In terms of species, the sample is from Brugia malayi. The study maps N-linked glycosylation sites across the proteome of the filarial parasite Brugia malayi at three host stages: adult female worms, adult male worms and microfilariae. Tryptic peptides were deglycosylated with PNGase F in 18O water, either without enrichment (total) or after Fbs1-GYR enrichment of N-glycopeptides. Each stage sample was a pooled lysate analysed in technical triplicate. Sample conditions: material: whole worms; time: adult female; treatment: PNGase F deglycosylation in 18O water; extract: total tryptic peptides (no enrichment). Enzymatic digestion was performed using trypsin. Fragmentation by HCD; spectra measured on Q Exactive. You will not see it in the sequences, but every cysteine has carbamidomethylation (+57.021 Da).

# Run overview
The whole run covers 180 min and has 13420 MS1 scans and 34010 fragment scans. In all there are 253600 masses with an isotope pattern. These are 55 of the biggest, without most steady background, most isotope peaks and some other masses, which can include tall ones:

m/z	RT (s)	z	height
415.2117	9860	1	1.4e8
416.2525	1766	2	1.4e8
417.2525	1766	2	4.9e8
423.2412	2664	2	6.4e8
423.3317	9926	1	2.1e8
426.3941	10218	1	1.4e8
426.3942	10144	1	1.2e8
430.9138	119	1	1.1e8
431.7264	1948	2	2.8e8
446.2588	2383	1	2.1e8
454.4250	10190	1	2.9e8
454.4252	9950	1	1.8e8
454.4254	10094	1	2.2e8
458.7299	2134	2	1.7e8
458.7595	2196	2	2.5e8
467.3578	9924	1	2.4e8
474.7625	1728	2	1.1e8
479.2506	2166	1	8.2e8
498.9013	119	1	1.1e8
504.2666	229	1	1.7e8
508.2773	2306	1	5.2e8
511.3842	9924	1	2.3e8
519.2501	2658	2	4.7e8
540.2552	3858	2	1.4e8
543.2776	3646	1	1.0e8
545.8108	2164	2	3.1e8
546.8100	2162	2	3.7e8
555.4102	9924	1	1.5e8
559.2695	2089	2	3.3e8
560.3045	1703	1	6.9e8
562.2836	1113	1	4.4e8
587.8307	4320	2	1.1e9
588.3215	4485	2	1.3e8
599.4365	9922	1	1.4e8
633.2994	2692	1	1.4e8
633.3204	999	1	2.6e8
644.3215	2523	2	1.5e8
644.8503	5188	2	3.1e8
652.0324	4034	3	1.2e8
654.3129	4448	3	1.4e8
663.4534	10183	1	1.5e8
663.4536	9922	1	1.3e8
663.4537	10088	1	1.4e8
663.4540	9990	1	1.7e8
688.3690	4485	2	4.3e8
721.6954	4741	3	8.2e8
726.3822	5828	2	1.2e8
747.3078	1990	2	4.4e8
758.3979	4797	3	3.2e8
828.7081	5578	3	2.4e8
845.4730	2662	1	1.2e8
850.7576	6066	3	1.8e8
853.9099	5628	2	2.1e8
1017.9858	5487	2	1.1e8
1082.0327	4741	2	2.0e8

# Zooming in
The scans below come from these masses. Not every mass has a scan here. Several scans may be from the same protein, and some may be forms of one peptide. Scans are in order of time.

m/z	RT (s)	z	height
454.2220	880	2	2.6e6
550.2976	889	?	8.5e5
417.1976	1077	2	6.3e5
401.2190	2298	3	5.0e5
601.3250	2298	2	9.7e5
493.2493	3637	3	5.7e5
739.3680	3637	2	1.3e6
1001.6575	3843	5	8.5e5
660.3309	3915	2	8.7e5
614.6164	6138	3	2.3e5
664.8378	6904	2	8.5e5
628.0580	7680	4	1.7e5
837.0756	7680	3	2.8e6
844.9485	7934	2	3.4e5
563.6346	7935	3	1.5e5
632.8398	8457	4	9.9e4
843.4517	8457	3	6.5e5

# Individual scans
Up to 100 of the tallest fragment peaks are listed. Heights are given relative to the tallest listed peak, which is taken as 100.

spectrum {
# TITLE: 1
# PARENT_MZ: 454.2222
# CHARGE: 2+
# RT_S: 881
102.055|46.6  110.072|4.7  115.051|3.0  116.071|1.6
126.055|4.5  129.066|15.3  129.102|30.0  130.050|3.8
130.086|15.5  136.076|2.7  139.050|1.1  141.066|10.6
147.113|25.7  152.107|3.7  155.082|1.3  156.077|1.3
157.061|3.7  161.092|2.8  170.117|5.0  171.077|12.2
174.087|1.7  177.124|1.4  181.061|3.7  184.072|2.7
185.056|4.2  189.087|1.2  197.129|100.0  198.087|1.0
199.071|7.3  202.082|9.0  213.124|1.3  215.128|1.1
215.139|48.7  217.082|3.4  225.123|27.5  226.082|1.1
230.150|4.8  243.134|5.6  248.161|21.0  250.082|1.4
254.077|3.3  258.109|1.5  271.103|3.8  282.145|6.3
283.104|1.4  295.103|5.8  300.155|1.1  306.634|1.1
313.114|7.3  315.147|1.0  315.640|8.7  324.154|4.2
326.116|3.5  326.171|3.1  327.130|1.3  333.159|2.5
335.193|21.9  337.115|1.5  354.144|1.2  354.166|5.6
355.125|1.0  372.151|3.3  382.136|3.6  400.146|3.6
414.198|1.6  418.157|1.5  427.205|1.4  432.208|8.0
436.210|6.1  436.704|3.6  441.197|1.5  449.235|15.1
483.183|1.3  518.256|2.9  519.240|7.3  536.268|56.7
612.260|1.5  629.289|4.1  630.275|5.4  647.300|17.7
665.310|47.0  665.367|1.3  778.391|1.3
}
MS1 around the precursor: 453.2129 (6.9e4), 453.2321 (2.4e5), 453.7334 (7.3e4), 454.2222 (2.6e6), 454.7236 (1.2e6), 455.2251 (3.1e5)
Peptide matches: {"ELESNSTK": "almost certain"}
Annotated peaks:
y1+ 147.113
y2+ 248.161
y3+ 335.193
y4+ 449.235
y4++ 225.123
y5+ 536.268
y6+ 665.310
y6++ 333.159
y7+ 778.391
b2+ 243.134
y1-H2O+ 129.102
y1-NH3+ 130.086
y2-H2O+ 230.150
y4-NH3+ 432.208
y5-H2O+ 518.256
y5-NH3+ 519.240
y6-H2O+ 647.300
y6-H2O++ 324.154
b3-H2O+ 354.166
b4-H2O+ 441.197
a1+ 102.055
a2+ 215.139
internal ST-CO 161.092
internal ST-H2O 171.077
internal SN-CO 174.087
internal SN-H2O 184.072
internal ST 189.087
internal ES-H2O 199.071
internal SN 202.082
internal ES 217.082
internal ESNS 418.157

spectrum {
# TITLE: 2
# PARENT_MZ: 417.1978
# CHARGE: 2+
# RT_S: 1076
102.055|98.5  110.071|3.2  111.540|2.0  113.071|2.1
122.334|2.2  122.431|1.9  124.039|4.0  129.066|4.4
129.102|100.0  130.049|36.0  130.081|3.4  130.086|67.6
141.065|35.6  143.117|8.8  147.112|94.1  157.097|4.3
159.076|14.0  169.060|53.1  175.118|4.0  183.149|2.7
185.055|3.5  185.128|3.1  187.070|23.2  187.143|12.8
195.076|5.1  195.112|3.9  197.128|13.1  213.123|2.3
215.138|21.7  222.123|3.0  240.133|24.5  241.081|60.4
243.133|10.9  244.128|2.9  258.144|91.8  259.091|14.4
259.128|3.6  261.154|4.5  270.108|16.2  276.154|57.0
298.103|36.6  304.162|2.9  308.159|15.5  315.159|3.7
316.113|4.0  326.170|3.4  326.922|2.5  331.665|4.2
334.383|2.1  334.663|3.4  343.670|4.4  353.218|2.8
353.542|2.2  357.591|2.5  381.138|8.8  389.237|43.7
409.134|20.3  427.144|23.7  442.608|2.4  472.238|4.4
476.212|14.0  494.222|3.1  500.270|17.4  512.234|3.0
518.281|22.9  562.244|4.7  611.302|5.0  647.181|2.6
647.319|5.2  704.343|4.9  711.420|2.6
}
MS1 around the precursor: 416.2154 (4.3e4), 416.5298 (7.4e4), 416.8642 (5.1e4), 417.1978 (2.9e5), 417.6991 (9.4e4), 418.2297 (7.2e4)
Peptide matches: {"EGEEIEK": "almost certain"}
Annotated peaks:
y1+ 147.112
y2+ 276.154
y3+ 389.237
y4+ 518.281
y5+ 647.319
y6+ 704.343
b2+ 187.070
b3+ 316.113
y1-H2O+ 129.102
y1-NH3+ 130.086
y2-H2O+ 258.144
y2-NH3+ 259.128
y4-H2O+ 500.270
y5-H2O++ 315.159
y6-H2O++ 343.670
b2-H2O+ 169.060
b3-H2O+ 298.103
b4-H2O+ 427.144
a1+ 102.055
a2+ 159.076
internal EI-CO 215.138
internal EE-H2O 241.081
internal EI 243.133
internal EE 259.091

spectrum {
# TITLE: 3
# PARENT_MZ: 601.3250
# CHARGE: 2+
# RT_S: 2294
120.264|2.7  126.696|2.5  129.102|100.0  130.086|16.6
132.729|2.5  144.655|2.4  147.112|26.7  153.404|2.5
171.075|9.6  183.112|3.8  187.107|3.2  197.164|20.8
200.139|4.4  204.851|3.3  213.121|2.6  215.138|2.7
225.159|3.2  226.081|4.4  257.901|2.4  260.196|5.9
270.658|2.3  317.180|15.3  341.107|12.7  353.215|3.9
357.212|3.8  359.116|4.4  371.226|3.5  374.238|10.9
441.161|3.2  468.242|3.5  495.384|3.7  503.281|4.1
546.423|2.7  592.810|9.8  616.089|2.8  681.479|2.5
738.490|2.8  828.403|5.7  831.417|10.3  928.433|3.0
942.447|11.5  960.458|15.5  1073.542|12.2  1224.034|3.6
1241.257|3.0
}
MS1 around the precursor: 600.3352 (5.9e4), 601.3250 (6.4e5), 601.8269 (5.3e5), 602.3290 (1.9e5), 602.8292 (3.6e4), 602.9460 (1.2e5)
Peptide matches: {"KIENDVENLK": "almost certain"}
Annotated peaks:
y1+ 147.112
y2+ 260.196
y3+ 374.238
y4+ 503.281
y7+ 831.417
y8+ 960.458
y9+ 1073.542
b3+ 371.226
b7+ 828.403
b8+ 942.447
y1-H2O+ 129.102
y1-NH3+ 130.086
y3-NH3+ 357.212
b2-NH3+ 225.159
b3-H2O+ 353.215
b4-NH3+ 468.242
precursor-NH3++ 592.810
internal END-H2O 341.107
internal END 359.116

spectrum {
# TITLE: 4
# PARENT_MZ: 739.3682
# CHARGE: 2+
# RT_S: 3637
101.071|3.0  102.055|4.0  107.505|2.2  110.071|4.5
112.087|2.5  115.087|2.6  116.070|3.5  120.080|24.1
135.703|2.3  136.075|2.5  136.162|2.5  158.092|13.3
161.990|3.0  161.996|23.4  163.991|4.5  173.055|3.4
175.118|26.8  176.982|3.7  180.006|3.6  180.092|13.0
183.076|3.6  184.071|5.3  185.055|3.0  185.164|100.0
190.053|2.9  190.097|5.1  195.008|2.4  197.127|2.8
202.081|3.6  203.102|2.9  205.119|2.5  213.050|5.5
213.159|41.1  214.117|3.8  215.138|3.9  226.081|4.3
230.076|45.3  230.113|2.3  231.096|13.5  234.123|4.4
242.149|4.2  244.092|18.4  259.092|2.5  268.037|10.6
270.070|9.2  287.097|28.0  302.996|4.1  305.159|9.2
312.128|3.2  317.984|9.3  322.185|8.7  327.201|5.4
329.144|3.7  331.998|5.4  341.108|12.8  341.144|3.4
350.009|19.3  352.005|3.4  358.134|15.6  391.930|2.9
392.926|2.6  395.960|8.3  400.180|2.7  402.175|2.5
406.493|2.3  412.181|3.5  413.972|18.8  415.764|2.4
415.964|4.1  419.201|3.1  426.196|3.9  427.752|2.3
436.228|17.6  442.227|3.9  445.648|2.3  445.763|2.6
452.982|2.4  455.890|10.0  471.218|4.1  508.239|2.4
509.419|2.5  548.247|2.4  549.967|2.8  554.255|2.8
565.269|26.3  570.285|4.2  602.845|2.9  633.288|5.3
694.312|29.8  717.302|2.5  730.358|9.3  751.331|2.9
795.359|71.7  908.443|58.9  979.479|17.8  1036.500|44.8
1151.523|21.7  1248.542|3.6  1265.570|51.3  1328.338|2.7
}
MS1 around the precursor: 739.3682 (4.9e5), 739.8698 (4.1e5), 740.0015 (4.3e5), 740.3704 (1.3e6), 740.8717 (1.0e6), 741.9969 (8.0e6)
Peptide matches: {"LVNDGALTEENFR": "almost certain"}
Annotated peaks:
y1+ 175.118
y2+ 322.185
y3+ 436.228
y4+ 565.269
y5+ 694.312
y6+ 795.359
y7+ 908.443
y8+ 979.479
y9+ 1036.500
y10+ 1151.523
y11+ 1265.570
y11++ 633.288
b2+ 213.159
b3+ 327.201
b4+ 442.227
b6+ 570.285
y1-NH3+ 158.092
y2-NH3+ 305.159
y3-NH3+ 419.201
y4-NH3+ 548.247
y11-NH3+ 1248.542
a2+ 185.164
precursor-H2O++ 730.358
internal DG 173.055
internal LT-H2O 197.127
internal ND-CO 202.081
internal TE-CO 203.102
internal VN 214.117
internal LT 215.138
internal EN-H2O 226.081
internal ND 230.076
internal TE 231.096
internal GAL 242.149
internal EN 244.092
internal EE 259.092
internal NDG 287.097
internal VND 329.144
internal NDGA 358.134
imm E 102.055
imm R-NH3 112.087
imm F 120.080

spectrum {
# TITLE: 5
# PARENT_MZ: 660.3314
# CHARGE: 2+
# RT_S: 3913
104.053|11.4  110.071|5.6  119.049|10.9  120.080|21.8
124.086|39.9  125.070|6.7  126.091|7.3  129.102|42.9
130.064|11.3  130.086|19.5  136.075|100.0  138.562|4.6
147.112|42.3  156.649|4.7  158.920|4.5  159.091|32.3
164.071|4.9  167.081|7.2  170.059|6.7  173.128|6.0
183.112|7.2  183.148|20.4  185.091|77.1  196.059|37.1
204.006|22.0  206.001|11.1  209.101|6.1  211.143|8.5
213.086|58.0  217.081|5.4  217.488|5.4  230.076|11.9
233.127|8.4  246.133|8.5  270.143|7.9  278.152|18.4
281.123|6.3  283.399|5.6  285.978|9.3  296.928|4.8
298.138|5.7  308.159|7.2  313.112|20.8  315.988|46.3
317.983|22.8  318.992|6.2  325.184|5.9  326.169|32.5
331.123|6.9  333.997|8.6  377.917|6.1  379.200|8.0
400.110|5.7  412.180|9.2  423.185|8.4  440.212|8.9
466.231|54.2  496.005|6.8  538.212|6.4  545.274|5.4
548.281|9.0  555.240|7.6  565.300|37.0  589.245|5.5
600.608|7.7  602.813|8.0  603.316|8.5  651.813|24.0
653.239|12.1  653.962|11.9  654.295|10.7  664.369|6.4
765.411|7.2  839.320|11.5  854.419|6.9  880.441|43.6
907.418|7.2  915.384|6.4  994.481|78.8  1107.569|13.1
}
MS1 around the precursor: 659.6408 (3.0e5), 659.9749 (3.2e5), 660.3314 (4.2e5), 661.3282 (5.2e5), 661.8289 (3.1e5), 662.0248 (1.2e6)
Peptide matches: {"DPLNDTVVSTMK": "almost certain"}
Annotated peaks:
y1+ 147.112
y2+ 278.152
y3+ 379.200
y4+ 466.231
y5+ 565.300
y6+ 664.369
y7+ 765.411
y8+ 880.441
y9+ 994.481
y10+ 1107.569
y11++ 602.813
b2+ 213.086
b3+ 326.169
b4+ 440.212
b5+ 555.240
b8+ 854.419
y1-H2O+ 129.102
y1-NH3+ 130.086
b3-H2O+ 308.159
b4-NH3+ 423.185
b5-NH3+ 538.212
a2+ 185.091
precursor-NH3++ 651.813
internal PL-CO 183.148
internal PL 211.143
internal DT 217.081
internal ND 230.076
internal NDT-H2O 313.112
internal PLN 325.184
internal NDT 331.123
imm M 104.053
y11++ 13C 603.316

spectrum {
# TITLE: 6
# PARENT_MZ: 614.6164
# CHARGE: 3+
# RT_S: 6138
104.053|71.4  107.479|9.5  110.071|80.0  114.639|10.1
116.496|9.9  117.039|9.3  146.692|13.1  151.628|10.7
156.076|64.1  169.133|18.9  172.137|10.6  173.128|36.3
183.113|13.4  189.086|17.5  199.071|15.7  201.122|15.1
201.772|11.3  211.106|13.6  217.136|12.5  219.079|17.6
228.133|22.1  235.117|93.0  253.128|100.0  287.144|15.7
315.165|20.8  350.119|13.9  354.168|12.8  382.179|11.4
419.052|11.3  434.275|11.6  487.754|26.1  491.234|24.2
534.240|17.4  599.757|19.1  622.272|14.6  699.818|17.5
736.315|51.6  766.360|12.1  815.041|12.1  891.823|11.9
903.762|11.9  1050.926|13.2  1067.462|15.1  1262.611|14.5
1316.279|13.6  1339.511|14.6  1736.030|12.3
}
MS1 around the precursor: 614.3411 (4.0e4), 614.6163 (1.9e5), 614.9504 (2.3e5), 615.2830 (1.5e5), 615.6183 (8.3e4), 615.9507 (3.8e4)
Peptide matches: {"ESLNSLMSMLNMTHPH": "almost certain"}
Annotated peaks:
y1+ 156.076
y2+ 253.128
y4+ 491.234
y5+ 622.272
y6+ 736.315
y9+ 1067.462
y9++ 534.240
y10++ 599.757
y12++ 699.818
y2-H2O+ 235.117
b2-H2O+ 199.071
a2+ 189.086
internal SL-CO 173.128
internal SL-H2O 183.113
internal SL 201.122
internal MS 219.079
internal LN 228.133
internal SLN 315.165
internal MSM 350.119
imm M 104.053
imm H 110.071

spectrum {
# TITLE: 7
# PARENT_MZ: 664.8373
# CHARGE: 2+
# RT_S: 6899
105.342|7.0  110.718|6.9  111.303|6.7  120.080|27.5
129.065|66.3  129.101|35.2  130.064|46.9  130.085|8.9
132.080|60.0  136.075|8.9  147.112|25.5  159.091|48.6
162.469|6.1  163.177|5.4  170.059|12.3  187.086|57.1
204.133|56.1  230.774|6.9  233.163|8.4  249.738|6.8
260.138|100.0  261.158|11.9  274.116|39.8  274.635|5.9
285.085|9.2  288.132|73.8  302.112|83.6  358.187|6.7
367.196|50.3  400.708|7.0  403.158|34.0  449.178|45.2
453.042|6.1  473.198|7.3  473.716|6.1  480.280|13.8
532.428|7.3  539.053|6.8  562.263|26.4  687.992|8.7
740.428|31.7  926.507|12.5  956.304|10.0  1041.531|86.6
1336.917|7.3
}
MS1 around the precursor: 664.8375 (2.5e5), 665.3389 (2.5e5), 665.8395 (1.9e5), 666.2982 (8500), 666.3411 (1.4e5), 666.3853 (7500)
Peptide matches: {"TWDWFLIYGK": "almost certain"}
Annotated peaks:
y1+ 147.112
y2+ 204.133
y3+ 367.196
y4+ 480.280
y6+ 740.428
y7+ 926.507
y8+ 1041.531
b2+ 288.132
b3+ 403.158
y1-H2O+ 129.101
y1-NH3+ 130.085
a2+ 260.138
internal FL-CO 233.163
internal FL 261.158
internal WD-CO 274.116
internal WD 302.112
internal DWF 449.178
internal DWFL 562.263
imm F 120.080
imm Y 136.075
imm W 159.091

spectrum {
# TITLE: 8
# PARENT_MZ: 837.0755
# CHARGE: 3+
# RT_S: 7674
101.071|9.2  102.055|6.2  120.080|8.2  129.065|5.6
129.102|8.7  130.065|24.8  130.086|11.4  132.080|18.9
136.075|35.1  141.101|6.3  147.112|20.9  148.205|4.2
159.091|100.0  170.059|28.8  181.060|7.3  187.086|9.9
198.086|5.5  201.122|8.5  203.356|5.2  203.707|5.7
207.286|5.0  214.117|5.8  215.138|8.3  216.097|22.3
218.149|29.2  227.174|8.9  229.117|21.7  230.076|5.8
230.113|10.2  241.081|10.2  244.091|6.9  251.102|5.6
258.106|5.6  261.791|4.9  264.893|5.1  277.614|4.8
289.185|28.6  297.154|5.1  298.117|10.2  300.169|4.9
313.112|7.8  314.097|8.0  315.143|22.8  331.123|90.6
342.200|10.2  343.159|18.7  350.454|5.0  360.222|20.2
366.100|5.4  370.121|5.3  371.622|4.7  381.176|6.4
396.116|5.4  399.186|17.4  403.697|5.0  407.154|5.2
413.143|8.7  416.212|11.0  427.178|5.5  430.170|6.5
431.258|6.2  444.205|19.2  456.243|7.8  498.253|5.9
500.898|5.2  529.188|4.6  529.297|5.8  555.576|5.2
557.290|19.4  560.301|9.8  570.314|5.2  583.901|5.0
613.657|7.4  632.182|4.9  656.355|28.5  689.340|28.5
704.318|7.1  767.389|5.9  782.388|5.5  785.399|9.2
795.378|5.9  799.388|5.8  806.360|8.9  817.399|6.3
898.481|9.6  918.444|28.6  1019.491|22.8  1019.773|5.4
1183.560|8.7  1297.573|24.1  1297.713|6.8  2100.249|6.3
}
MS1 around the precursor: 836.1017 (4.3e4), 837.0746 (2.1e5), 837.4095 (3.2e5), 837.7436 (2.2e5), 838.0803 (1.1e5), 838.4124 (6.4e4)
Peptide matches: {"TNDLLVEIWQDYTTQEEAAAAK": "almost certain"}
Annotated peaks:
y1+ 147.112
y2+ 218.149
y3+ 289.185
y4+ 360.222
y5+ 431.258
y6+ 560.301
y7+ 689.340
y8+ 817.399
y9+ 918.444
y10+ 1019.491
y12+ 1297.573
y14++ 806.360
b2+ 216.097
b3+ 331.123
b4+ 444.205
b5+ 557.290
b6+ 656.355
b7+ 785.399
b8+ 898.481
y1-H2O+ 129.102
y1-NH3+ 130.086
y2-NH3+ 201.122
y8-H2O+ 799.388
y13-H2O++ 704.318
b2-H2O+ 198.086
b3-H2O+ 313.112
b3-NH3+ 314.097
b4-NH3+ 427.178
b7-H2O+ 767.389
a4+ 416.212
a5+ 529.297
internal AAA 214.117
internal LL 227.174
internal DL 229.117
internal ND 230.076
internal TQ 230.113
internal QD 244.091
internal QE 258.106
internal IW 300.169
internal WQ 315.143
internal DLL 342.200
internal NDL 343.159
internal QDY 407.154
internal WQD 430.170
internal NDLL 456.243
imm Q 101.071
imm E 102.055
imm Y 136.075
imm W 159.091

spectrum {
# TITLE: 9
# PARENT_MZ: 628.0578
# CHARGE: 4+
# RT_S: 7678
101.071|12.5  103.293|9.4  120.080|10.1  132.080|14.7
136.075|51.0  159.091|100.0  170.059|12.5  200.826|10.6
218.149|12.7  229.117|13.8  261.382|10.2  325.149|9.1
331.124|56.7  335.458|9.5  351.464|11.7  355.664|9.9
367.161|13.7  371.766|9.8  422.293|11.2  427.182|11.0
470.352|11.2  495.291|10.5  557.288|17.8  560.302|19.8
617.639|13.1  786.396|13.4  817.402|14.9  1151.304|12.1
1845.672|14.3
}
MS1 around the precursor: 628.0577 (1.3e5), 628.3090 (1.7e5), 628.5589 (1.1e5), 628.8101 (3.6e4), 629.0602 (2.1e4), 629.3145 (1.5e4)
The same neutral mass as scan 8, in a different charge state and at about the same time. Recurring here: scan 8's b3+, b5+, y2+, y6+ and y8+.
Peptide matches: {"TNDLLVEIWQDYTTQEEAAAAK": "about even"}
Annotated peaks:
y2+ 218.149
y6+ 560.302
y8+ 817.402
b3+ 331.124
b5+ 557.288
b4-NH3+ 427.182
internal DL 229.117
imm Q 101.071
imm Y 136.075
imm W 159.091

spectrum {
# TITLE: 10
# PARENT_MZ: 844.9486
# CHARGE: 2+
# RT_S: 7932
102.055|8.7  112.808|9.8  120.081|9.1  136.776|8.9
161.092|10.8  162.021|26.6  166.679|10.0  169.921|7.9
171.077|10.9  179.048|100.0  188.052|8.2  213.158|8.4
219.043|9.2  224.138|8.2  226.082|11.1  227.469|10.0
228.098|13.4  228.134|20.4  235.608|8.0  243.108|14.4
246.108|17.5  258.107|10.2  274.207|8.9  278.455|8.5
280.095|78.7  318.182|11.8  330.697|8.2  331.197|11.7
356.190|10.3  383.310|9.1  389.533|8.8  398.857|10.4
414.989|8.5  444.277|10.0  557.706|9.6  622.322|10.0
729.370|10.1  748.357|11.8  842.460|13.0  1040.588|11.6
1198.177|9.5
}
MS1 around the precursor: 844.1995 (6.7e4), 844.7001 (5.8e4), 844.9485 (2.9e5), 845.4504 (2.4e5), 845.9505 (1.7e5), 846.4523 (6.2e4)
Peptide matches: {"TSGLLDAALVLNQLTC": "highly likely"}
Annotated peaks:
y1+ 179.048
y2+ 280.095
y6+ 748.357
b3+ 246.108
b8+ 729.370
b9+ 842.460
b2-H2O+ 171.077
b3-H2O+ 228.098
a2+ 161.092
internal LV 213.158
internal LN 228.134
internal NQ 243.108
internal DAA 258.107
internal LNQ 356.190

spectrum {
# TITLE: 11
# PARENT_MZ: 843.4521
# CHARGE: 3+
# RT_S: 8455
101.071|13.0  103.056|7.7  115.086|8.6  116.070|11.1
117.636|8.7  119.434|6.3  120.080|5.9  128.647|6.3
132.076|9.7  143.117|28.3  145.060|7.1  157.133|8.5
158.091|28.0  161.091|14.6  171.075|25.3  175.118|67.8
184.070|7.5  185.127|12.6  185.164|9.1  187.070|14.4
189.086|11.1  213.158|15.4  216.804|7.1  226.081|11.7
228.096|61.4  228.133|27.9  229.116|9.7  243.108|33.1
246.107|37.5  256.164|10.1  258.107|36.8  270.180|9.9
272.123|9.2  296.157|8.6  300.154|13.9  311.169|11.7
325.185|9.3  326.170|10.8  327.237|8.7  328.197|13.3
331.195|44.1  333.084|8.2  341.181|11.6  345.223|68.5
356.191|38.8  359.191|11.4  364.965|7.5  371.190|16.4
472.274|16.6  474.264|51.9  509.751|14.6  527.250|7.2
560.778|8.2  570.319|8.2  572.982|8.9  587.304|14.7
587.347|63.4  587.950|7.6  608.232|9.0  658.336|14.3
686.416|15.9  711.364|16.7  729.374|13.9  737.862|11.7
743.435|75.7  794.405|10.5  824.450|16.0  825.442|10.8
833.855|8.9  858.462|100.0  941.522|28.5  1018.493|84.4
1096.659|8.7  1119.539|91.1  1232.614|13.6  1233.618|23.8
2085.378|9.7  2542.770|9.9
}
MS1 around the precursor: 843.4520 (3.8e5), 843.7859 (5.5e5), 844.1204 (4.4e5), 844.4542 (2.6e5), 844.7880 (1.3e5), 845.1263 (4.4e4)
Relative to scan 10, this peptide measures about 839.45 Da heavier. The peaks in common include that scan's b3+ and b8+. Moved by the same mass: that scan's y1+ to 1018.493 (y9+ here), y2+ to 1119.539 (y10+ here).
Peptide matches: {"TSGLLDAALVLNQLTCN(deam)GVLEGIR": "almost certain"}
Annotated peaks:
y1+ 175.118
y3+ 345.223
y4+ 474.264
y5+ 587.347
y6+ 686.416
y7+ 743.435
y8+ 858.462
y9+ 1018.493
y9++ 509.751
y10+ 1119.539
y11+ 1232.614
y13++ 737.862
y14++ 794.405
b2+ 189.086
b3+ 246.107
b4+ 359.191
b5+ 472.274
b6+ 587.304
b7+ 658.336
b8+ 729.374
b10+ 941.522
y1-NH3+ 158.091
y3-NH3+ 328.197
y5-NH3+ 570.319
b2-H2O+ 171.075
b3-H2O+ 228.096
b4-H2O+ 341.181
b8-H2O+ 711.364
b9-H2O+ 824.450
a2+ 161.091
a4+ 331.195
internal SG 145.060
internal AL-CO 157.133
internal AL 185.127
internal LV-CO 185.164
internal DA 187.070
internal LV 213.158
internal LN 228.133
internal LD 229.116
internal NQ 243.108
internal AAL 256.164
internal DAA 258.107
internal GVL 270.180
internal N(deam)GV 272.123
internal LDA 300.154
internal CN(deam)G 333.084
internal LNQ 356.191
internal LDAA 371.190
imm Q 101.071

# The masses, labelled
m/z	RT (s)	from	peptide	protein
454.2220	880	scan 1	ELESNSTK	bma-unc-54.2
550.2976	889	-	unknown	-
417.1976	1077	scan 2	EGEEIEK	bma-unc-54.2
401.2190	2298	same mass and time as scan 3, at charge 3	KIENDVENLK	bma-unc-54.2
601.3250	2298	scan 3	KIENDVENLK	bma-unc-54.2
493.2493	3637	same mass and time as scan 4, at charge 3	LVNDGALTEENFR	bma-unc-54.2
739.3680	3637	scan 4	LVNDGALTEENFR	bma-unc-54.2
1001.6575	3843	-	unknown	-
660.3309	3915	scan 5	DPLNDTVVSTMK	bma-unc-54.2
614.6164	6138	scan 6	ESLNSLMSMLNMTHPH	bma-unc-54.2
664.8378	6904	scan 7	TWDWFLIYGK	bma-unc-54.2
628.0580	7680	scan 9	TNDLLVEIWQDYTTQEEAAAAK (uncertain)	bma-unc-54.2, if the peptide is right
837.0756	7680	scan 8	TNDLLVEIWQDYTTQEEAAAAK	bma-unc-54.2
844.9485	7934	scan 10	TSGLLDAALVLNQLTC	bma-unc-54.2
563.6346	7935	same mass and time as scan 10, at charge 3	TSGLLDAALVLNQLTC	bma-unc-54.2
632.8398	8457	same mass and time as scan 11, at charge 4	TSGLLDAALVLNQLTCN(deam)GVLEGIR	bma-unc-54.2
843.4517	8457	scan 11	TSGLLDAALVLNQLTCN(deam)GVLEGIR	bma-unc-54.2

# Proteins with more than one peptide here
- Scans 1, 2, 3, 4, 5, 6, 7, 8, 10 and 11: 10 peptides of BMA-UNC-54 (bma-unc-54.2, A0A0K0JD94). These scans cover residues 599-610, 614-635, 658-673, 685-708, 752-764, 833-842, 852-858, 879-886 and 949-958 of its 1957 residues. Scan 9 may belong here too.